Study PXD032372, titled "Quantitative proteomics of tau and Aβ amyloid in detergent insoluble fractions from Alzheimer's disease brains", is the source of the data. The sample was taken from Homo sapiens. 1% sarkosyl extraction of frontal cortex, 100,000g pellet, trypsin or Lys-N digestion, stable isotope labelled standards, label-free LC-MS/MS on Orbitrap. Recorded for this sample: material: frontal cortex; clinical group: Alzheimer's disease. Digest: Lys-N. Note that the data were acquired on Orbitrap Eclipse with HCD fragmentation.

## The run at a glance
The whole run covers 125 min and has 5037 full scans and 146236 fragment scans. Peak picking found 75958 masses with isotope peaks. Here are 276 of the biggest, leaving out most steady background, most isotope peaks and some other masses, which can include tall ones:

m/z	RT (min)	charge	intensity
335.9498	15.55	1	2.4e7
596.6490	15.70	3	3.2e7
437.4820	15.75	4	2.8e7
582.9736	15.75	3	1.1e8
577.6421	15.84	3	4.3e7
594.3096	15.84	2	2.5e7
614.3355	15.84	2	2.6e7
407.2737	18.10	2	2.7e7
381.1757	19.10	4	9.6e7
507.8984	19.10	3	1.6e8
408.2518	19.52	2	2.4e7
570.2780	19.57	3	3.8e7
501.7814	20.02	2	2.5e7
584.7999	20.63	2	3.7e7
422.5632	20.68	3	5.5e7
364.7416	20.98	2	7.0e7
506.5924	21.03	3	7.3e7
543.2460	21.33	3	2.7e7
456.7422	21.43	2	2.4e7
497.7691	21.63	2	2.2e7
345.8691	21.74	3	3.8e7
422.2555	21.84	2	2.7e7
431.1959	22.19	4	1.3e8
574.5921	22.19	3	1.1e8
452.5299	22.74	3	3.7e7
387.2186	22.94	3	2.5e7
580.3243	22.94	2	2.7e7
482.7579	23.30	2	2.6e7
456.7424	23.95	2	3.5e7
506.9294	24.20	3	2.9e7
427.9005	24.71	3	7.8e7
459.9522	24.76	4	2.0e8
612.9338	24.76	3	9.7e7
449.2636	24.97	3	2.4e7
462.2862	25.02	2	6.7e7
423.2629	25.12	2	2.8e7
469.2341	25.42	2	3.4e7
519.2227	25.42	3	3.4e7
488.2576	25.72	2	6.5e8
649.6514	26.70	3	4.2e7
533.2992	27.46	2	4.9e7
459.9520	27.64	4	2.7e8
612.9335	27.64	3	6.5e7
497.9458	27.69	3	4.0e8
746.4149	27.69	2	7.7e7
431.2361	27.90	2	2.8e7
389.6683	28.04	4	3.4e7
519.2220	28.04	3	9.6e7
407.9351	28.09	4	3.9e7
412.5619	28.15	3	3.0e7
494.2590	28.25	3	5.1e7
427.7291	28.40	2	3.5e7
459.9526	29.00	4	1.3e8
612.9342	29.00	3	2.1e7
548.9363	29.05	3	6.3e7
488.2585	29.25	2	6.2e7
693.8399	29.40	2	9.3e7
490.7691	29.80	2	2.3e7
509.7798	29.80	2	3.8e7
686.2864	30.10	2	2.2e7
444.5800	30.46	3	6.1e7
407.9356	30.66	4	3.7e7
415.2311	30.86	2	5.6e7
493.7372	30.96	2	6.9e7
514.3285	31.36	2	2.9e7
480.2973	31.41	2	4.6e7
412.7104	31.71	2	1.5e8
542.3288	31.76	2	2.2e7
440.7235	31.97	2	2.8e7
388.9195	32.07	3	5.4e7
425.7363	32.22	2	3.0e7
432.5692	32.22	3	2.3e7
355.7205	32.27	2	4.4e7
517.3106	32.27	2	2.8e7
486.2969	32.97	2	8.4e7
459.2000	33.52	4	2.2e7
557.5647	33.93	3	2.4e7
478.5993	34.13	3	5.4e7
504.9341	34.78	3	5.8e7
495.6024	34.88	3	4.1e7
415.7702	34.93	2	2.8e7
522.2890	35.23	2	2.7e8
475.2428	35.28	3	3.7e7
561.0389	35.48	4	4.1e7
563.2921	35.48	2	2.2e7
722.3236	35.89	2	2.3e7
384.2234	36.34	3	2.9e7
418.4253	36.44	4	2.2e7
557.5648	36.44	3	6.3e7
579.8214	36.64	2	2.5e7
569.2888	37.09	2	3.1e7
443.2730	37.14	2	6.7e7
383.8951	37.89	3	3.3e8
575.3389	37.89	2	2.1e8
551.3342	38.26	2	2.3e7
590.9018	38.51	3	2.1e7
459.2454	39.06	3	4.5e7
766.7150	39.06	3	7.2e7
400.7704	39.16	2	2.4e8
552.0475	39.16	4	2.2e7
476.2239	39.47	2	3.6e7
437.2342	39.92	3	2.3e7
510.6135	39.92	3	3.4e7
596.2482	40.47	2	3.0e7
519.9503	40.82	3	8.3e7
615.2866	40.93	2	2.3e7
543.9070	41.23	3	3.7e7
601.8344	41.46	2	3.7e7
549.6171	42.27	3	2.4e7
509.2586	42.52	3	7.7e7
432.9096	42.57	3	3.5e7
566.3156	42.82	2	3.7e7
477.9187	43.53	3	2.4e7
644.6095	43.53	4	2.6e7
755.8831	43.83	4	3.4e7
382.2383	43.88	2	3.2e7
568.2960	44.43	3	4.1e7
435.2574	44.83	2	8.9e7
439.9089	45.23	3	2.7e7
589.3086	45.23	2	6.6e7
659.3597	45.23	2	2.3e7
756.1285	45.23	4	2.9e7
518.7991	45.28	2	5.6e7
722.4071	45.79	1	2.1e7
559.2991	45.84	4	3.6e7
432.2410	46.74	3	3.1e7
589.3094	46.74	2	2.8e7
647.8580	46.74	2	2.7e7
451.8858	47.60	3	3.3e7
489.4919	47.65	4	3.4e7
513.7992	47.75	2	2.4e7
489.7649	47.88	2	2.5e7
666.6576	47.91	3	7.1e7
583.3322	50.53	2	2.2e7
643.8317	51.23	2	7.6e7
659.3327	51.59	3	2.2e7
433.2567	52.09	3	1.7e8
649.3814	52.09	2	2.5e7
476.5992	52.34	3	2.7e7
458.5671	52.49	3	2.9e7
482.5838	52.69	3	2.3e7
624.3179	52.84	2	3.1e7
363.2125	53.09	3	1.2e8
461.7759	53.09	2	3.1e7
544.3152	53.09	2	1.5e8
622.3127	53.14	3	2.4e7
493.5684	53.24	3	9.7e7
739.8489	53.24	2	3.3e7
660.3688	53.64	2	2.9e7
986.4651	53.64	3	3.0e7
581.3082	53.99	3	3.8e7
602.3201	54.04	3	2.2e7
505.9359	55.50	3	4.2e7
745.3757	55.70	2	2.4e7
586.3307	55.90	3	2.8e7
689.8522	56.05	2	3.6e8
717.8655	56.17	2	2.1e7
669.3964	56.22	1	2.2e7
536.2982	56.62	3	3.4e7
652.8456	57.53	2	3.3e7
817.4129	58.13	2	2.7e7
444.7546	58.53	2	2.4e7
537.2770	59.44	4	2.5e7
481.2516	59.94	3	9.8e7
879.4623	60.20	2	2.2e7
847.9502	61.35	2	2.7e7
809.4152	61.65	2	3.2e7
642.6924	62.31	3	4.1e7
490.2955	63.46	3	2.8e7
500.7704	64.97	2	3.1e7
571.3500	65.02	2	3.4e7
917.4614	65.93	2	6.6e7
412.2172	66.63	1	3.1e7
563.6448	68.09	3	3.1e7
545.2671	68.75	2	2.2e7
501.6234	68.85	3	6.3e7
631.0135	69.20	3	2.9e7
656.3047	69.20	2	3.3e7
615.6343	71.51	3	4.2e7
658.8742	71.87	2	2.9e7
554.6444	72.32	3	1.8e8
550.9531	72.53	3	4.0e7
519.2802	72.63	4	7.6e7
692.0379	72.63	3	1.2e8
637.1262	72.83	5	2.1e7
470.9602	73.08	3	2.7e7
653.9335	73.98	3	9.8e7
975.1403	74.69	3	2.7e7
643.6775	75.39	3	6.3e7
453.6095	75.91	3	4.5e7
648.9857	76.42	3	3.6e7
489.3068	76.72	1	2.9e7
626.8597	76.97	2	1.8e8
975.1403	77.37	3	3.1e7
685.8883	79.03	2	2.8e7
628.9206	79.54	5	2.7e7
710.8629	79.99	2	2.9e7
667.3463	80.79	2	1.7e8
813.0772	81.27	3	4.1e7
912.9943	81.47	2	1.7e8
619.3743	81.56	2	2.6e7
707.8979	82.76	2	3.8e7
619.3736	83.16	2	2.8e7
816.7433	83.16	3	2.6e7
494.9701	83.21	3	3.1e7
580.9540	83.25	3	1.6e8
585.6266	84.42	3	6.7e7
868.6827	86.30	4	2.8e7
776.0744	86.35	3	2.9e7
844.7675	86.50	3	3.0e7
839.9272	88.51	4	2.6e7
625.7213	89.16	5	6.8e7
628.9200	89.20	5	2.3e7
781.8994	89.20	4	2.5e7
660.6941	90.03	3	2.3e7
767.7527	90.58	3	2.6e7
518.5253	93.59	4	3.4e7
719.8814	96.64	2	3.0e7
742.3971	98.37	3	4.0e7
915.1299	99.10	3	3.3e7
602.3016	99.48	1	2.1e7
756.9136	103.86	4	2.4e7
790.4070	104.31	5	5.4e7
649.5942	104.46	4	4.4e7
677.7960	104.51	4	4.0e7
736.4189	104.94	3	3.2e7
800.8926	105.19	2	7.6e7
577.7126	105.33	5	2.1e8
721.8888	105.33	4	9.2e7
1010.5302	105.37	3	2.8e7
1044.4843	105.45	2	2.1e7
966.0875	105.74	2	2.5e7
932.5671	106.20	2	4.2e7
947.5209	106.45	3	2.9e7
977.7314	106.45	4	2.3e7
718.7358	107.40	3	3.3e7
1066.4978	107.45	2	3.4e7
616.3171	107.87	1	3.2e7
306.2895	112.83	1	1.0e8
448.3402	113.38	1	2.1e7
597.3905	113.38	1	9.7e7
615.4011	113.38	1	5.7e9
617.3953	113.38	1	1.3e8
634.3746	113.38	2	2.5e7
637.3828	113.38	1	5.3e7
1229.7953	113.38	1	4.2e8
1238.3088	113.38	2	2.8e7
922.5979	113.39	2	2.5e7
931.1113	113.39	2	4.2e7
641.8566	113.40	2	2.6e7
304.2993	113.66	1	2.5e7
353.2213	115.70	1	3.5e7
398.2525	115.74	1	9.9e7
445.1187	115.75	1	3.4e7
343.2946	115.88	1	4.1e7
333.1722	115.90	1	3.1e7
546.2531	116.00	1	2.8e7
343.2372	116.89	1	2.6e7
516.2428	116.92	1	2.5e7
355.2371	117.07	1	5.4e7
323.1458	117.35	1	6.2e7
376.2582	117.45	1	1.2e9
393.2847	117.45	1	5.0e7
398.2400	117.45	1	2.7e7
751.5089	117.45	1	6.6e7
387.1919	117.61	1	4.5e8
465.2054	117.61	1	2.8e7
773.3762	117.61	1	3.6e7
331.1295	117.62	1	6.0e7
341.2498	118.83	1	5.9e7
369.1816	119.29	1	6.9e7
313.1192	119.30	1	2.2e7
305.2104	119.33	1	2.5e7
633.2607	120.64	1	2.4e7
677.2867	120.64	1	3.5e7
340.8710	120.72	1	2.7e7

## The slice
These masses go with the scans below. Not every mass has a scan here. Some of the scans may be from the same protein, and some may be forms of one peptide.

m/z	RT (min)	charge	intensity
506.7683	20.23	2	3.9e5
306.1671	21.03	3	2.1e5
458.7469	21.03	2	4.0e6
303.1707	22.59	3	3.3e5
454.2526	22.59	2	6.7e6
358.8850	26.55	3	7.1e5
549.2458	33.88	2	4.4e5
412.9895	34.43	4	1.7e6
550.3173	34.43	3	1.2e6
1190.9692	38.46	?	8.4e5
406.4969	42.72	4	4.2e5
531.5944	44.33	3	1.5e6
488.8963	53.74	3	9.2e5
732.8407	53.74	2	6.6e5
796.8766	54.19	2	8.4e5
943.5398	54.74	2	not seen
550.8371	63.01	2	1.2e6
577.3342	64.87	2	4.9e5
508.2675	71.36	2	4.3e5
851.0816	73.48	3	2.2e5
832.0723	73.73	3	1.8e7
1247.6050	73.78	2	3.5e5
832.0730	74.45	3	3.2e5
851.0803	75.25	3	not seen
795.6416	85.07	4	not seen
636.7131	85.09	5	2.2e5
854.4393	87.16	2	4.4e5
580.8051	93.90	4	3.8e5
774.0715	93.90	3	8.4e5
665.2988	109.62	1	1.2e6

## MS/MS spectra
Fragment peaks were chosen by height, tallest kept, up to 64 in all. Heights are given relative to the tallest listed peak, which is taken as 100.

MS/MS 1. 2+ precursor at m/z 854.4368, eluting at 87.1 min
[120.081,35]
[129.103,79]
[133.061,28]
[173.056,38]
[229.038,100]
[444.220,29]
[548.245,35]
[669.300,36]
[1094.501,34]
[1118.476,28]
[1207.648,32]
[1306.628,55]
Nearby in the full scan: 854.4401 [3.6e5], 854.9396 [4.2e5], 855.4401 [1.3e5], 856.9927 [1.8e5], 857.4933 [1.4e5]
Fragment annotation:
mz,ion
133.061,y_1
173.056,y_2-NH3
1094.501,b_9
1306.628,b_11
Candidates:
1) KTYSWDNAQVLLVGN (0.40)
2) KTYSWDNAQVILVGN (0.15)
Leucine and isoleucine cannot be told apart here.
From: Ras-related protein Rab-3A (RAB3A, P20336) (or a close relative), if the peptide is right

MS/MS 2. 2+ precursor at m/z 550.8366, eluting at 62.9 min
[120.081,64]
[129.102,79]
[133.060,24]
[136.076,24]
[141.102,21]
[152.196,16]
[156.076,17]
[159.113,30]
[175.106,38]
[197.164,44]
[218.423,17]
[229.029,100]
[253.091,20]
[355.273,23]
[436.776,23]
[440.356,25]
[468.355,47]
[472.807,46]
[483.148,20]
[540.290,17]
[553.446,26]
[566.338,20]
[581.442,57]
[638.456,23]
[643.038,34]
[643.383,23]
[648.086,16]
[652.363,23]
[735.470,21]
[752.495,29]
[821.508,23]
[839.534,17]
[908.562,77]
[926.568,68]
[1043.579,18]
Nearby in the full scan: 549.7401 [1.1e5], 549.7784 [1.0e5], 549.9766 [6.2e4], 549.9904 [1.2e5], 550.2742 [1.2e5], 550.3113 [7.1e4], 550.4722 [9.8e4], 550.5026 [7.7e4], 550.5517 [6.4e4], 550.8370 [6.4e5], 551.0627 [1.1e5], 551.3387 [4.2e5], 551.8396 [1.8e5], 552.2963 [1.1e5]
Fragment annotation:
mz,ion
175.106,y_2
355.273,b_3
440.356,a_4
468.355,b_4
553.446,a_5
581.442,b_5
638.456,b_6
735.470,b_7-NH3
752.495,b_7
839.534,b_8
908.562,b_9-H2O
926.568,b_9
Candidates:
1) KILIIGNSSVG (0.65)
2) KLLIIGNSSVG (0.25)
3) KLLLIGNSSVG (0.10)
Leucine and isoleucine cannot be told apart here.
From: Ras-related protein Rab-3A (RAB3A, P20336) (or a close relative)

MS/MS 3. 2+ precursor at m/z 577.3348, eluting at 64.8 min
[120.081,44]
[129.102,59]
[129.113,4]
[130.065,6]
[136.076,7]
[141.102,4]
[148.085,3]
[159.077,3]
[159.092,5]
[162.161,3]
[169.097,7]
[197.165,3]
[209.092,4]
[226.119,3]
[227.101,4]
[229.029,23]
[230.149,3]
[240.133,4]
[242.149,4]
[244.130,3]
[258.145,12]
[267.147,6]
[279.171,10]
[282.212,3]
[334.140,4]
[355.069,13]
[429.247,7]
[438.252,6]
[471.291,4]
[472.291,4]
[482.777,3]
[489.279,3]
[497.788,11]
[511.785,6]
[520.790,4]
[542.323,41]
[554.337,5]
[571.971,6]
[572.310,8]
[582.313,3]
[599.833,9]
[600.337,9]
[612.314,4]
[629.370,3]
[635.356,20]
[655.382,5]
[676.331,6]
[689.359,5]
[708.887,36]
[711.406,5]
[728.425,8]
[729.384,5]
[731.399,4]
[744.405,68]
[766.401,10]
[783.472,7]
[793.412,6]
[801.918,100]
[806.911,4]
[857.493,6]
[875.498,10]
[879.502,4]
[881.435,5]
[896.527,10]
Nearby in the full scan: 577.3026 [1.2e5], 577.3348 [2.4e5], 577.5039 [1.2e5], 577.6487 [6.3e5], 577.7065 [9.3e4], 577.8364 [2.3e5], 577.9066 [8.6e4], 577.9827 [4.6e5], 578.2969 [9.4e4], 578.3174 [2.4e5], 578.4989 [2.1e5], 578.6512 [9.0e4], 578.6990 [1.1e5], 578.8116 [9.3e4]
Fragment annotation:
mz,ion
120.081,imm. F
230.149,a_2
240.133,b_2-H2O
258.145,b_2
279.171,y_2
429.247,b_7-H2O++
438.252,b_7++
471.291,QITK internal
511.785,b_8++
554.337,y_4
600.337,b_5
655.382,y_5
711.406,b_6-NH3
728.425,b_6
857.493,b_7-H2O
875.498,b_7
879.502,y_7-NH3
896.527,y_7
Candidates:
1) KEQITKFFL (0.99)
From: Heat shock 70 kDa protein 4L (HSPA4L, O95757)

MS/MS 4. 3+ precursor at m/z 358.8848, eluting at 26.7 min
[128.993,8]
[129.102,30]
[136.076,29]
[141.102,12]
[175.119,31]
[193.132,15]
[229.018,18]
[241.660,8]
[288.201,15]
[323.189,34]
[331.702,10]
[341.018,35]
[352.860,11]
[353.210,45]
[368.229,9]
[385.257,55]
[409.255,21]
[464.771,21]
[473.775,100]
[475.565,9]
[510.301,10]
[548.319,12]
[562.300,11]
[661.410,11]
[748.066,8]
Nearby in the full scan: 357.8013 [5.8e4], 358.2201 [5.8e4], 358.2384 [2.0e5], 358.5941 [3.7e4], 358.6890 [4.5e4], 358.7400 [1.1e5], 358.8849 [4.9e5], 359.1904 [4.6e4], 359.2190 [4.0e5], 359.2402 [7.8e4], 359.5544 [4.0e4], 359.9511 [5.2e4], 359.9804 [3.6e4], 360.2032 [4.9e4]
Fragment annotation:
mz,ion
136.076,imm. Y
175.119,y_1
193.132,y_3++
288.201,y_2
353.210,parent-NH3+++
368.229,y_3-NH3
385.257,y_3
409.255,y_6++
464.771,y_7-H2O++
473.775,y_7++
510.301,b_4-NH3
548.319,y_4
562.300,ERLY internal
661.410,y_5
Candidates:
1) KERLYPLR (0.99)
From: Large ribosomal subunit protein uL29 (RPL35, P42766)

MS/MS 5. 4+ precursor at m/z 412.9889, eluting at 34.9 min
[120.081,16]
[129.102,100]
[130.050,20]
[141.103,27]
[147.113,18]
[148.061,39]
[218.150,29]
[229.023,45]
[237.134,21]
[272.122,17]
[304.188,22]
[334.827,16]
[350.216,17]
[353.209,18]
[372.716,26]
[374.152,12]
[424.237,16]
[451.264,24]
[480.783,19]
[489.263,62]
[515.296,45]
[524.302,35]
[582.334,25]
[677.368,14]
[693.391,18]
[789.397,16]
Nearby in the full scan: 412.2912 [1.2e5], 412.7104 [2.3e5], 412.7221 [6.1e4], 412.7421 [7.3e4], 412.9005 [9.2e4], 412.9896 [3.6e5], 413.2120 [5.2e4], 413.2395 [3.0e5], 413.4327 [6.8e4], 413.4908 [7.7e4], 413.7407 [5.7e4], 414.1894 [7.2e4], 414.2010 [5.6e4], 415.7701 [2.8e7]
Fragment annotation:
mz,ion
129.102,y_1-H2O
147.113,y_1
218.150,y_2
272.122,GDV internal
424.237,b_8++
480.783,b_9++
489.263,y_5
515.296,b_10-H2O++
524.302,b_10++
693.391,b_6
Candidates:
1) KIKGEHPGLSIGDVAK (0.90)
From: High mobility group protein B1 (HMGB1, P09429) (or a close relative)

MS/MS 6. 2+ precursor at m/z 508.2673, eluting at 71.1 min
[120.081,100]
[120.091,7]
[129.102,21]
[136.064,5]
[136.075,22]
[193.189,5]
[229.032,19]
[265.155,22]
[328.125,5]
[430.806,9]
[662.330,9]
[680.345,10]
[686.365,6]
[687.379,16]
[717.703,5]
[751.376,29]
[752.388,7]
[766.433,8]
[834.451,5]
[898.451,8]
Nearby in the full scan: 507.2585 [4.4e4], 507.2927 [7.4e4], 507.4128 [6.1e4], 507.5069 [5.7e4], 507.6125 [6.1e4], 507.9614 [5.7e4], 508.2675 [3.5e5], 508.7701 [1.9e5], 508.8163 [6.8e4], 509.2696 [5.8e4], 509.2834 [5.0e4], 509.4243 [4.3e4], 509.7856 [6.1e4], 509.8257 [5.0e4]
Fragment annotation:
mz,ion
120.081,imm. F
265.155,y_2
662.330,b_6-H2O
680.345,b_6
687.379,b_7-CH4SO
751.376,b_7
834.451,b_8-CH4SO
898.451,b_8
Candidates:
1) KLGFM(+15.99)SAFV (0.45)
2) KYQM(+15.99)LAFV (0.45)
Another sequence also explains some of the peaks.
From: Dihydrolipoyllysine-residue succinyltransferase component of 2-oxoglutarate dehydrogenase complex, mitochondrial (DLST, P36957), if the peptide is right

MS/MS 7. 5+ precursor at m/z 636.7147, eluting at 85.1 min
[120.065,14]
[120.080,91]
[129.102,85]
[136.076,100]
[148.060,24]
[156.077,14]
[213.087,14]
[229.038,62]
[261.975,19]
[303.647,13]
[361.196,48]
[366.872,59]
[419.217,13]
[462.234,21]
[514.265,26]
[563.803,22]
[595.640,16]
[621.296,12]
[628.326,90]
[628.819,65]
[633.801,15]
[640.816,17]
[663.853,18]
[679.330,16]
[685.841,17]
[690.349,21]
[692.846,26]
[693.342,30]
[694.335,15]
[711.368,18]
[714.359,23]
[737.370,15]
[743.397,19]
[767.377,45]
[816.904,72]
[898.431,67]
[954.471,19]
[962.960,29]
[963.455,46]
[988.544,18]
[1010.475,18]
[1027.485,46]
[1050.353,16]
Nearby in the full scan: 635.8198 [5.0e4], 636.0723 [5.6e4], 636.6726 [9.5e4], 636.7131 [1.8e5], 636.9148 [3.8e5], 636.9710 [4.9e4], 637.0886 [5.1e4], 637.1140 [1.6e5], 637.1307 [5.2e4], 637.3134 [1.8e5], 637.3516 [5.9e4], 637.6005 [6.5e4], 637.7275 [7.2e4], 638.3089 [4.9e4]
Fragment annotation:
mz,ion
120.080,imm. F
136.076,imm. Y
148.060,y_1
419.217,b_11+++
462.234,b_12+++
514.265,b_9++
563.803,b_10++
628.326,b_11++
685.841,y_11++
692.846,b_12++
693.342,b_12++ iso1
714.359,b_6
767.377,y_12++
816.904,y_13++
898.431,y_14++
962.960,b_16++
963.455,b_16++ iso1
1027.485,y_16++
Candidates:
1) KERNDAKNAVEEYVYDFRDRLGTVYE (0.90)
From: Heat shock 70 kDa protein 4L (HSPA4L, O95757)

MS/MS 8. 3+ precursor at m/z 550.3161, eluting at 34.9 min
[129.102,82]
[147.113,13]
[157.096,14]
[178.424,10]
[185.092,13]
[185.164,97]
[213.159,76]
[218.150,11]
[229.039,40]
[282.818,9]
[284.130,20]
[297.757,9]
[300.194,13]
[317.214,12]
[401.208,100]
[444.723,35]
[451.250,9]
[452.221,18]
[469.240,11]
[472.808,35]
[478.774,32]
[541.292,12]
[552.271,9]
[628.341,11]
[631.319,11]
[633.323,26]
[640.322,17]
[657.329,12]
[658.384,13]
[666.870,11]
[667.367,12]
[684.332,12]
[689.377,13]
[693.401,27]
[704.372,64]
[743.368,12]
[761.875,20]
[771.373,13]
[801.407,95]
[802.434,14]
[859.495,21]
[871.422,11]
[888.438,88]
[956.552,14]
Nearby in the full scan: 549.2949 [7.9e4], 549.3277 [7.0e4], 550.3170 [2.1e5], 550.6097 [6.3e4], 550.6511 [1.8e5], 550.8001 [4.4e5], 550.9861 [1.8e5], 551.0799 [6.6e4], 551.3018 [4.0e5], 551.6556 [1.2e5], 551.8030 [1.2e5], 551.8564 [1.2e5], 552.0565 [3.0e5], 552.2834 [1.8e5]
Same neutral mass as scan 5, at another charge and at about the same time. Shared peaks include scan 5's b_6, y_1 and y_2.
Fragment annotation:
mz,ion
129.102,y_1-H2O
147.113,y_1
218.150,y_2
300.194,y_3-NH3
317.214,y_3
478.774,y_10++
631.319,y_13-H2O++
666.870,b_13++
667.367,b_13++ iso1
689.377,y_7
693.401,b_6
704.372,y_14++
859.495,y_9
956.552,y_10
Candidates:
1) KIKGEHPGLSIGDVAK (0.90)
From: High mobility group protein B1 (HMGB1, P09429) (or a close relative)

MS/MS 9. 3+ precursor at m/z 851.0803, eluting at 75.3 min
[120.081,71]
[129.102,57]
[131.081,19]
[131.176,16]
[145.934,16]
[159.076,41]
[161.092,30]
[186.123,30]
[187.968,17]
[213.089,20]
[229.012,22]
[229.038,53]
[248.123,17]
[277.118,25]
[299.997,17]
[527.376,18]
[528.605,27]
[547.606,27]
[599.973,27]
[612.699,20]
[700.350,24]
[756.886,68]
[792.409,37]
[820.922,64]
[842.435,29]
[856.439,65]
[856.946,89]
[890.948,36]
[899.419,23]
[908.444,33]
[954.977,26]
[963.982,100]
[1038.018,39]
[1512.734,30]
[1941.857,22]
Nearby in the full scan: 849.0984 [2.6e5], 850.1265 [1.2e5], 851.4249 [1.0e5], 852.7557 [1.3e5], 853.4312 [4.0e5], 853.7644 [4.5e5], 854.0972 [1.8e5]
Fragment annotation:
mz,ion
120.081,imm. F
131.081,AS-CO internal
159.076,AS internal
161.092,y_2
248.123,y_3
277.118,FE internal
756.886,b_13++
792.409,b_14++
820.922,b_15++
856.439,b_16++
856.946,b_16++ iso1
890.948,b_17-H2O++
954.977,b_18-H2O++
963.982,b_18++
Candidates:
1) KLSELDDRAD(+57.02)ALQAGASQFETSAA (0.05)
2) KLSELDD(+57.02)RADALQAGASQFETSAA (0.05)
3) KLSELD(+57.02)DRADALQAGASQFETSAA (0.05)
4) KLSE(+57.02)LDDRADALQAGASQFETSAA (0.05)
The peaks do not settle the modification site.
From: Vesicle-associated membrane protein 2 (VAMP2, P63027) (or a close relative), if the peptide is right

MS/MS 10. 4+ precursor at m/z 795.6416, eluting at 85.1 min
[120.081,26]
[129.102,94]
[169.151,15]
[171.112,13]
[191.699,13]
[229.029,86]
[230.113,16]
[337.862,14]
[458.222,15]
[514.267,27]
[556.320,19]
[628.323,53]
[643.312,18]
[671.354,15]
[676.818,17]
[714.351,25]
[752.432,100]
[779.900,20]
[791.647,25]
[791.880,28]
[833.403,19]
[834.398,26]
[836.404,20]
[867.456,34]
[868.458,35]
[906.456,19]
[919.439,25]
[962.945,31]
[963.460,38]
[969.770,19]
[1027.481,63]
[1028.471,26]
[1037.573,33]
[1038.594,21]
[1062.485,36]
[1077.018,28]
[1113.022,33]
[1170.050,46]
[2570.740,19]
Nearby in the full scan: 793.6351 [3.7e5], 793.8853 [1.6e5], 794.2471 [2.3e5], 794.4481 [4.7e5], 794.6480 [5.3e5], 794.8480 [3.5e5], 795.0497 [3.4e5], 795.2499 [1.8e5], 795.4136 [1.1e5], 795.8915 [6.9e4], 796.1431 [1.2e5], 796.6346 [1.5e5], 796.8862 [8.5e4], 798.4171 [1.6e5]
The same neutral mass as scan 7, in a different charge state and at about the same time. The peaks in common include that scan's b_6, b_9++, b_11++, b_16++ and y_16++.
Fragment annotation:
mz,ion
120.081,imm. F
514.267,b_9++
628.323,b_11++
643.312,b_5
714.351,b_6
962.945,b_16++
1027.481,y_16++
1077.018,y_17++
Candidates:
1) KERNDAKNAVEEYVYDFRDRLGTVYE (0.60)
From: Heat shock 70 kDa protein 4L (HSPA4L, O95757), if the peptide is right

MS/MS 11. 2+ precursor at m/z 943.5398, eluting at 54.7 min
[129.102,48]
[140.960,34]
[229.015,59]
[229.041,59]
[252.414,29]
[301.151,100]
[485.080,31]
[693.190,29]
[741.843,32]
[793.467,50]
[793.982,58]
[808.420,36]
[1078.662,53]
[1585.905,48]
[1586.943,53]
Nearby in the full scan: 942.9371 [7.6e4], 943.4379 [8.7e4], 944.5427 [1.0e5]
Fragment annotation:
mz,ion
301.151,y_4
793.467,b_16++
808.420,y_9
1078.662,b_11
Candidates:
1) KPVSAVKPTVAPPLAEPGAG (0.60)
From: Dihydrolipoyllysine-residue succinyltransferase component of 2-oxoglutarate dehydrogenase complex, mitochondrial (DLST, P36957), if the peptide is right

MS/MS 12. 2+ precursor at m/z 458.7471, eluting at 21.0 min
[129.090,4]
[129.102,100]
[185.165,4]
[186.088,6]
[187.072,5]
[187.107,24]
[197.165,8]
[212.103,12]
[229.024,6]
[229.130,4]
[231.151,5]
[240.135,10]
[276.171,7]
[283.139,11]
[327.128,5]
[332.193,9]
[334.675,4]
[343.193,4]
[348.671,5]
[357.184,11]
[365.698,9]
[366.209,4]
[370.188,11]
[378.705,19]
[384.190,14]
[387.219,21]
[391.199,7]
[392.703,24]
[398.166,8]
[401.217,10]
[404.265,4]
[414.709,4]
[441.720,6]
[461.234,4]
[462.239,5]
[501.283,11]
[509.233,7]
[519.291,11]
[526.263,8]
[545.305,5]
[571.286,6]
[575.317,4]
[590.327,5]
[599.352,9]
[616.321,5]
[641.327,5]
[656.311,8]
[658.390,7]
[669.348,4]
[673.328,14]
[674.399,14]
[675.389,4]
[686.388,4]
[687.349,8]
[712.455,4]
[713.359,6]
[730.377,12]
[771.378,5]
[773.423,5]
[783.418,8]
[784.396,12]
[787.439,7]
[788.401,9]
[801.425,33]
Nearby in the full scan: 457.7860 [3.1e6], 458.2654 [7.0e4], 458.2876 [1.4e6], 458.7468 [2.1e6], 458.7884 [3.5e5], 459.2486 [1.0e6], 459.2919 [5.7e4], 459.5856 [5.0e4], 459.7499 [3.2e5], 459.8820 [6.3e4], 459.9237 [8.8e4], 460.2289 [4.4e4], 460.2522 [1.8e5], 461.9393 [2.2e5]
Fragment annotation:
mz,ion
187.107,y_2
276.171,b_2
283.139,y_3-H2O
327.128,DPN internal
357.184,b_6-NH3++
365.698,b_6++
391.199,FKD internal
392.703,b_7-NH3++
398.166,DPNA internal
401.217,b_7++
404.265,b_3
501.283,b_4-H2O
519.291,b_4
641.327,y_6
713.359,b_6-NH3
783.418,b_7-H2O
784.396,b_7-NH3
788.401,y_7
801.425,b_7
Candidates:
1) KFKDPNAP (0.99)
From: High mobility group protein B1 (HMGB1, P09429) (or a close relative)

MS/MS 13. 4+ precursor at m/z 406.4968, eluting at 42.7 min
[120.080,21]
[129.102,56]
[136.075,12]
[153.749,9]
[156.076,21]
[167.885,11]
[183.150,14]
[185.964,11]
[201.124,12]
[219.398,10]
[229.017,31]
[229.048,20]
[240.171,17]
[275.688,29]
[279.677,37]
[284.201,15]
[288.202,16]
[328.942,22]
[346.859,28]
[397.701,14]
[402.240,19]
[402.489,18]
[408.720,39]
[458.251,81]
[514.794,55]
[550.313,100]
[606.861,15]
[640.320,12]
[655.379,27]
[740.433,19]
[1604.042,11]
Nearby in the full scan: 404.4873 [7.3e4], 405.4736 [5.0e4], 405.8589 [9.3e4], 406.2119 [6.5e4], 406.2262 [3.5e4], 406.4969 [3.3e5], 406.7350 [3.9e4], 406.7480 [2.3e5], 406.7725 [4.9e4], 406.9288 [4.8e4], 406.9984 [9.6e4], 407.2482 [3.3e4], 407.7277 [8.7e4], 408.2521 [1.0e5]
Fragment annotation:
mz,ion
279.677,y_4++
402.240,parent-NH3++++
402.489,parent-NH3++++ iso1
408.720,y_6++
458.251,y_7++
514.794,y_8++
550.313,y_9++
606.861,y_10++
655.379,y_11++
Candidates:
1) KGKPLALVEEIRNR (0.99)
From: Cancer-related nucleoside-triphosphatase (NTPCR, Q9BSD7)

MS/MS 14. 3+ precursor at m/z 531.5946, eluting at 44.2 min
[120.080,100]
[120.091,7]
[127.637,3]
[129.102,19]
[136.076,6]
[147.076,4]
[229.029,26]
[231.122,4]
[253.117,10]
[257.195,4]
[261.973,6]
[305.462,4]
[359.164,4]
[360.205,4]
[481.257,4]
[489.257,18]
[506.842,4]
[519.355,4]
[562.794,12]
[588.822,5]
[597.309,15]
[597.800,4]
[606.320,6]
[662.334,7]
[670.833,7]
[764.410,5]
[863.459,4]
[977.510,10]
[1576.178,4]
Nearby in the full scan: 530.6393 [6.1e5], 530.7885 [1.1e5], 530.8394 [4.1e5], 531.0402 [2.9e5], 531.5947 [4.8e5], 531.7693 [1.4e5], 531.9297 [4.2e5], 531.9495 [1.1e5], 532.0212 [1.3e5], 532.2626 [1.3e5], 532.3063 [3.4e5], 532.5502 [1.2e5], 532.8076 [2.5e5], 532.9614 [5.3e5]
Fragment annotation:
mz,ion
120.080,imm. F
129.102,b_2++
253.117,y_2
257.195,b_2
489.257,b_9++
562.794,b_10++
597.309,b_11-H2O++
597.800,b_11-NH3++
606.320,b_11++
670.833,b_12++
764.410,b_7
863.459,b_8
977.510,b_9
Candidates:
1) KKHPDASVNFSEFS (0.99)
From: High mobility group protein B1 (HMGB1, P09429)

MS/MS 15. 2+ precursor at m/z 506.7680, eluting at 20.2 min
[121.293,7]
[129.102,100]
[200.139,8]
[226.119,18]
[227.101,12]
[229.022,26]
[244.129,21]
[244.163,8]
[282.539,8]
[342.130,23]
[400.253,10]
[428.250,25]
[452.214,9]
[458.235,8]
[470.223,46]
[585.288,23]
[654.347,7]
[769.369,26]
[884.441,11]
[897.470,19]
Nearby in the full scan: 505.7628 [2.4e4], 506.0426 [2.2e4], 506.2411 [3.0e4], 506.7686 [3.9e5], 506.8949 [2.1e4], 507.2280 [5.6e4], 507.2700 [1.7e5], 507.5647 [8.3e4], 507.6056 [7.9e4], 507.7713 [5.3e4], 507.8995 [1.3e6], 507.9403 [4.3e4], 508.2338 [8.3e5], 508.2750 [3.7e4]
Fragment annotation:
mz,ion
200.139,b_2
227.101,PE internal
244.129,DK internal
244.163,y_2
342.130,PED internal
400.253,a_4
428.250,b_4
470.223,y_4-H2O
585.288,y_5
654.347,b_6
769.369,b_7
884.441,y_8
897.470,b_8
Candidates:
1) KAEVPEDKP (0.99)
From: Heat shock 70 kDa protein 4L (HSPA4L, O95757)

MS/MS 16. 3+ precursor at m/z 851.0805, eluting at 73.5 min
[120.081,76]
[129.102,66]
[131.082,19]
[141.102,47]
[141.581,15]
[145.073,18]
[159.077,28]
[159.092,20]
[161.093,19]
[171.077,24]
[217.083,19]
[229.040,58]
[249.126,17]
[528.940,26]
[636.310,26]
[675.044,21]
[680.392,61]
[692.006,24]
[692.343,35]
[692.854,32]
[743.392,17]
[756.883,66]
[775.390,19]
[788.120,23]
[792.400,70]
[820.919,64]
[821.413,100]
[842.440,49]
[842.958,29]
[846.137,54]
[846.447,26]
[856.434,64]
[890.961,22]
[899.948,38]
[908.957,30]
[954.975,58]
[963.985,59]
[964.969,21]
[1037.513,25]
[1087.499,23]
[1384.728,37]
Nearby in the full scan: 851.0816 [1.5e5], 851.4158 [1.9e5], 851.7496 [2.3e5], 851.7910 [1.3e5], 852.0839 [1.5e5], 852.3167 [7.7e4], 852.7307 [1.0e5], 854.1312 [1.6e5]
Fragment annotation:
mz,ion
120.081,imm. F
131.082,AS-CO internal
159.077,AS internal
161.093,y_2
217.083,SE internal
636.310,b_11++
692.854,b_12++
743.392,b_6
756.883,b_13++
792.400,b_14++
820.919,b_15++
856.434,b_16++
890.961,b_17-H2O++
899.948,b_17++
954.975,b_18-H2O++
963.985,b_18++
1037.513,b_19++
1384.728,b_12
Candidates:
1) KLSELD(+57.02)DRADALQAGASQFETSAA (0.15)
2) KLSE(+57.02)LDDRADALQAGASQFETSAA (0.15)
The peaks do not settle the modification site.
From: Vesicle-associated membrane protein 2 (VAMP2, P63027) (or a close relative), if the peptide is right

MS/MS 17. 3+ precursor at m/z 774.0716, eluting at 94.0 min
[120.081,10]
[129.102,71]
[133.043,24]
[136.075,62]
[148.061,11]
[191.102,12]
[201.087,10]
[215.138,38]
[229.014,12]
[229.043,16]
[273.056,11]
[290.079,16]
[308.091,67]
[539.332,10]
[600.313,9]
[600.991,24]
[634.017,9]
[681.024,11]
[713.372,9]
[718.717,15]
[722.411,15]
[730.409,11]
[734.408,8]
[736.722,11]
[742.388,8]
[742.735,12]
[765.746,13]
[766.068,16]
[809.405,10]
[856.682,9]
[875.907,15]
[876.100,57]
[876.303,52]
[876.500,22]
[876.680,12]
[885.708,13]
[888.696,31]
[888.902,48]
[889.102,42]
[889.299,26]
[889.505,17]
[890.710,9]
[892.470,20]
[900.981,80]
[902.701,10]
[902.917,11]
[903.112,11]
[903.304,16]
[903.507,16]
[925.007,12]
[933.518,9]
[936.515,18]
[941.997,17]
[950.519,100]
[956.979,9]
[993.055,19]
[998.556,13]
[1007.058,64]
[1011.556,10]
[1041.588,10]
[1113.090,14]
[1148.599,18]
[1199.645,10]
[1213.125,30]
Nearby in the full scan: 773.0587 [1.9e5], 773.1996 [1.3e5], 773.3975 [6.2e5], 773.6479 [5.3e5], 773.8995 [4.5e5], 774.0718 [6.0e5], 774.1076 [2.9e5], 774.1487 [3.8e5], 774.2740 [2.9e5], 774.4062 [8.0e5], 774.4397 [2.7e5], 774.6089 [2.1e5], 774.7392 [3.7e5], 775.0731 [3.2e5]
Fragment annotation:
mz,ion
120.081,imm. F
133.043,imm. C(cam)
148.061,y_1
290.079,y_2-H2O
308.091,y_2
892.470,b_15-NH3++
900.981,b_15++
941.997,b_16-NH3++
950.519,b_16++
998.556,b_17-NH3++
1007.058,b_17++
Candidates:
1) KDNINVKQTFERLVDVIC(+57.02)E (0.90)
From: Ras-related protein Rab-3A (RAB3A, P20336)

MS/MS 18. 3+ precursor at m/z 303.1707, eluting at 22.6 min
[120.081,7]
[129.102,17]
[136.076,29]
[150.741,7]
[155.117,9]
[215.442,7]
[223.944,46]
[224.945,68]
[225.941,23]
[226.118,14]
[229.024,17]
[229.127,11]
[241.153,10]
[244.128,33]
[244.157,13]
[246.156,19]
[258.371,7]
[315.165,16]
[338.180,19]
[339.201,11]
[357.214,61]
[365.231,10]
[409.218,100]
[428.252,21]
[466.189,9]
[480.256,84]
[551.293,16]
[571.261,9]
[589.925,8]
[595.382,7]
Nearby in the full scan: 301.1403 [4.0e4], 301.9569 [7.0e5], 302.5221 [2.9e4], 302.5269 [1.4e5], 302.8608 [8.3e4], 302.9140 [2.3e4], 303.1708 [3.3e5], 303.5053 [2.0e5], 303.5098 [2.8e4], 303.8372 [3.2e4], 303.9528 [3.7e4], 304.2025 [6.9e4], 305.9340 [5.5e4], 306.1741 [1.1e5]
Fragment annotation:
mz,ion
136.076,imm. Y
226.118,b_2-H2O
229.127,y_2-NH3
244.128,b_2
246.156,y_2
339.201,b_3-H2O
357.214,b_3
409.218,y_3
428.252,b_4
480.256,y_4
551.293,y_5
Candidates:
1) KDIAAYRA (0.99)
From: High mobility group protein B1 (HMGB1, P09429) (or a close relative)

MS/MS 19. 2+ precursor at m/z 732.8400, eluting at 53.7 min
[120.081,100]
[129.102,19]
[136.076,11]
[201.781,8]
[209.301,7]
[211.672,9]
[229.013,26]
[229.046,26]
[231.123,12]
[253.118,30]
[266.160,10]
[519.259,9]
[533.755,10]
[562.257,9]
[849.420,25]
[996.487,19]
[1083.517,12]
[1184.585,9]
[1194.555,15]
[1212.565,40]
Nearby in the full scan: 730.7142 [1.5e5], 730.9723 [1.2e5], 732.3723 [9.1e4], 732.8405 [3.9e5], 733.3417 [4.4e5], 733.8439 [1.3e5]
Fragment annotation:
mz,ion
120.081,imm. F
253.118,y_2
266.160,b_2
533.755,b_10-NH3++
849.420,b_8
996.487,b_9
1083.517,b_10
1194.555,b_11-H2O
1212.565,b_11
Candidates:
1) KHPDASVNFSEFS (0.90)
From: High mobility group protein B1 (HMGB1, P09429)

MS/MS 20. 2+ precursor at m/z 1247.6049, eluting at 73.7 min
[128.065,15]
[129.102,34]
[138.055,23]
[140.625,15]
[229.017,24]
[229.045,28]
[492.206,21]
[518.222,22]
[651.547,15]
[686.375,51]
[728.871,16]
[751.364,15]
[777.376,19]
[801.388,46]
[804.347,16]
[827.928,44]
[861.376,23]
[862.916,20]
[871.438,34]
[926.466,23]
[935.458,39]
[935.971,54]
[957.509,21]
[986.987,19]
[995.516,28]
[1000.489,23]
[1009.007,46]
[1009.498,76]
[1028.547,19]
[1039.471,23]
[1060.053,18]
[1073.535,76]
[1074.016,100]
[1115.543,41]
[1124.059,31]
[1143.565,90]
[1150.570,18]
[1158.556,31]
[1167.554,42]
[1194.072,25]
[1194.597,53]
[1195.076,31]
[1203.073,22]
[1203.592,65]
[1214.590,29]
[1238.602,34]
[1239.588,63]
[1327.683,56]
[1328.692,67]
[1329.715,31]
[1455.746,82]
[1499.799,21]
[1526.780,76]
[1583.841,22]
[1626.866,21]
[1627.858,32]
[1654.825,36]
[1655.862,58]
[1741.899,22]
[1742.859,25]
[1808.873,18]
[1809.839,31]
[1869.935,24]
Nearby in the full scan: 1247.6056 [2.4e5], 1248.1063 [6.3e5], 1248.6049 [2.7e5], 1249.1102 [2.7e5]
Fragment annotation:
mz,ion
492.206,SQFE internal
686.375,b_6
801.388,b_7
827.928,b_16++
862.916,b_17-NH3++
871.438,b_17++
926.466,b_18-H2O++
935.458,b_18++
957.509,b_8
1000.489,b_19-NH3++
1009.007,b_19++
1028.547,b_9
1039.471,y_11
1073.535,b_20++
1115.543,b_21-NH3++
1124.059,b_21++
1143.565,b_10
1158.556,b_22-H2O++
1167.554,b_22++
1194.072,b_23-H2O++
1203.073,b_23++
1214.590,b_11
1238.602,parent-H2O++
1327.683,b_12
1328.692,b_12 iso1
1455.746,b_13
1526.780,b_14
1654.825,b_16
1741.899,b_17
1808.873,y_18
1869.935,b_18
Candidates:
1) KLSELDDRADALQAGASQFETSAA (0.99)
From: Vesicle-associated membrane protein 2 (VAMP2, P63027) (or a close relative)

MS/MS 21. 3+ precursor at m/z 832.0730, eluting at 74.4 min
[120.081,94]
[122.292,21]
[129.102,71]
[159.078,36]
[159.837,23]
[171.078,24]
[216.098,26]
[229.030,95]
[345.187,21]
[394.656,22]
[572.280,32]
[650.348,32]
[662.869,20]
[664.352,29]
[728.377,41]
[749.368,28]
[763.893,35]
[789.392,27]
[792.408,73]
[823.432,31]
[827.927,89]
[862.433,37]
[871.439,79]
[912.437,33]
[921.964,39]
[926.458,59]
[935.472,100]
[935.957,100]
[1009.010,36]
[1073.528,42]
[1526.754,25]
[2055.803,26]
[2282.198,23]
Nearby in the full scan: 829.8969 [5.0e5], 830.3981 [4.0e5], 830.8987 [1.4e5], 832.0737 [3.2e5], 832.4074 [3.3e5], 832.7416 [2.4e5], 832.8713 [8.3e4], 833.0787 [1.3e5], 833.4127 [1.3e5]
Same neutral mass as scan 20, in a different charge state. Shared peaks include scan 20's b_16++, b_17++, b_18++, b_19++ and b_20++.
Fragment annotation:
mz,ion
120.081,imm. F
159.078,AS internal
216.098,SQ internal
572.280,b_10++
664.352,b_12++
728.377,b_13++
763.893,b_14++
792.408,b_15++
827.927,b_16++
862.433,b_17-H2O++
871.439,b_17++
926.458,b_18-H2O++
935.472,b_18++
1009.010,b_19++
1073.528,b_20++
Candidates:
1) KLSELDDRADALQAGASQFETSAA (0.90)
From: Vesicle-associated membrane protein 2 (VAMP2, P63027) (or a close relative)

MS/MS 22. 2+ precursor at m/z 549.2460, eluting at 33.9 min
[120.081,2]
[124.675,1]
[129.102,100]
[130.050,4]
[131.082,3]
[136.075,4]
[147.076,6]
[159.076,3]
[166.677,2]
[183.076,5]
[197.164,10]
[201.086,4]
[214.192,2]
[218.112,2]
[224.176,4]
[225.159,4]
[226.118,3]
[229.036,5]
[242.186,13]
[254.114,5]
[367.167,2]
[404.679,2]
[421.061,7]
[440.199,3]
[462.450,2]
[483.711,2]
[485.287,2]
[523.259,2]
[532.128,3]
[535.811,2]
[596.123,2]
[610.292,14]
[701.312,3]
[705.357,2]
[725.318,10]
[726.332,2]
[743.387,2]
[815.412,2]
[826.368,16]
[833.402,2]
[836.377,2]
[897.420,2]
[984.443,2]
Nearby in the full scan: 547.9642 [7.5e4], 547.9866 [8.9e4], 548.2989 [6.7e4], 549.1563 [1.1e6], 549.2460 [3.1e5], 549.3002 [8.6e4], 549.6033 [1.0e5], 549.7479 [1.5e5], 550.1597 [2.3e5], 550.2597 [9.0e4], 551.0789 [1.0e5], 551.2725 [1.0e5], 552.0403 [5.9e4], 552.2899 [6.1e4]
Fragment annotation:
mz,ion
130.050,y_1-NH3
136.075,imm. Y
147.076,y_1
183.076,b_2-H2O
201.086,b_2
254.114,b_3-H2O
367.167,y_3
404.679,y_7-H2O++
440.199,y_8-H2O++
483.711,y_9-H2O++
523.259,y_4
610.292,y_5
725.318,y_6
826.368,y_7
897.420,y_8
984.443,y_9
Candidates:
1) (+42.01)-ASATDSRYGQ (0.99)
From: Ras-related protein Rab-3A (RAB3A, P20336)

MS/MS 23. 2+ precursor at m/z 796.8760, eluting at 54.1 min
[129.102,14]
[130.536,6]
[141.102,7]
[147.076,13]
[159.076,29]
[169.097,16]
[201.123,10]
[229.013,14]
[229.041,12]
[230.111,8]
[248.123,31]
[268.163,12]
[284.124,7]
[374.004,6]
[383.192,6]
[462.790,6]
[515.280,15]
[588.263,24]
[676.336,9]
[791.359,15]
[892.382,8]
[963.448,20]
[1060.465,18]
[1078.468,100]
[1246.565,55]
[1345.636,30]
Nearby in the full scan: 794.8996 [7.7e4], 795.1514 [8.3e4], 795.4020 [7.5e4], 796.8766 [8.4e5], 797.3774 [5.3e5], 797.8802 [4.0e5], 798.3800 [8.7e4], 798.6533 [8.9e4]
Fragment annotation:
mz,ion
141.102,PA-CO internal
147.076,y_2
159.076,TG internal
169.097,PA internal
201.123,SL internal
230.111,y_3-H2O
248.123,y_3
268.163,PAV internal
284.124,ADP internal
383.192,DPAV internal
515.280,y_6
588.263,b_11++
676.336,b_6
791.359,b_7
963.448,b_9
1060.465,b_10-H2O
1078.468,b_10
1246.565,b_12
1345.636,b_13
Candidates:
1) KMSESLDTADPAVTGA (0.99)
From: Ras-related protein Rab-3A (RAB3A, P20336)

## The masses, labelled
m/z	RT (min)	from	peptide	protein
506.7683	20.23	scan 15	KAEVPEDKP	HSPA4L
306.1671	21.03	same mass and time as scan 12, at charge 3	KFKDPNAP	HMGB1 (or a close relative)
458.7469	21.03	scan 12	KFKDPNAP	HMGB1 (or a close relative)
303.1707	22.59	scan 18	KDIAAYRA	HMGB1 (or a close relative)
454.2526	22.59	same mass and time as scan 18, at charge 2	KDIAAYRA	HMGB1 (or a close relative)
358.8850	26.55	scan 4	KERLYPLR	RPL35
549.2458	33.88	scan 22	(+42.01)-ASATDSRYGQ	RAB3A
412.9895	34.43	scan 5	KIKGEHPGLSIGDVAK	HMGB1 (or a close relative)
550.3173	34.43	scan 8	KIKGEHPGLSIGDVAK	HMGB1 (or a close relative)
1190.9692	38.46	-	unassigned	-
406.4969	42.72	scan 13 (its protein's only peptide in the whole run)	KGKPLALVEEIRNR	NTPCR (rests on one peptide)
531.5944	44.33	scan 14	KKHPDASVNFSEFS	HMGB1
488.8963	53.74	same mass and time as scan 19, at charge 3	KHPDASVNFSEFS	HMGB1
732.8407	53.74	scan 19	KHPDASVNFSEFS	HMGB1
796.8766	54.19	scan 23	KMSESLDTADPAVTGA	RAB3A
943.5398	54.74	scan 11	KPVSAVKPTVAPPLAEPGAG (uncertain)	DLST, if the peptide is right
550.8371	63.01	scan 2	KILIIGNSSVG (I or L uncertain)	RAB3A (or a close relative)
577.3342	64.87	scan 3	KEQITKFFL	HSPA4L
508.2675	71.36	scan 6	KLGFM(+15.99)SAFV (only a guess)	DLST, if the peptide is right
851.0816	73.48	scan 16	KLSELD(+57.02)DRADALQAGASQFETSAA (only a guess)	VAMP2 (or a close relative), if the peptide is right
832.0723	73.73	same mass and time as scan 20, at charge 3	KLSELDDRADALQAGASQFETSAA	VAMP2 (or a close relative)
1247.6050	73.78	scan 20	KLSELDDRADALQAGASQFETSAA	VAMP2 (or a close relative)
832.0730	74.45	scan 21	KLSELDDRADALQAGASQFETSAA	VAMP2 (or a close relative)
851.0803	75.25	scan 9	KLSELDDRAD(+57.02)ALQAGASQFETSAA (only a guess)	VAMP2 (or a close relative), if the peptide is right
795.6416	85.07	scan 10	KERNDAKNAVEEYVYDFRDRLGTVYE (uncertain)	HSPA4L, if the peptide is right
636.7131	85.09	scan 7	KERNDAKNAVEEYVYDFRDRLGTVYE	HSPA4L
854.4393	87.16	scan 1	KTYSWDNAQVLLVGN (only a guess)	RAB3A (or a close relative), if the peptide is right
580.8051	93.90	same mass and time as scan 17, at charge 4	KDNINVKQTFERLVDVIC(+57.02)E	RAB3A
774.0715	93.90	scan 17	KDNINVKQTFERLVDVIC(+57.02)E	RAB3A
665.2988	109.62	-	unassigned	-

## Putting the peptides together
- Scans 2, 17, 22 and 23: 4 peptides of Ras-related protein Rab-3A (RAB3A, P20336). These scans cover residues 2-11, 24-34 and 167-201 of its 220 residues. 1 of the peptides could also come from a close relative. Scan 1 may belong here too.
- Scans 3, 7 and 15: 3 peptides of Heat shock 70 kDa protein 4L (HSPA4L, O95757). These scans cover residues 351-359, 615-640 and 792-800 of its 839 residues. Scan 10 may belong here too.
- Scans 5, 8, 12, 14, 18 and 19: 5 peptides of High mobility group protein B1 (HMGB1, P09429). These scans cover residues 29-42, 88-95, 112-127 and 157-164 of its 215 residues. 3 of the peptides could also come from a close relative.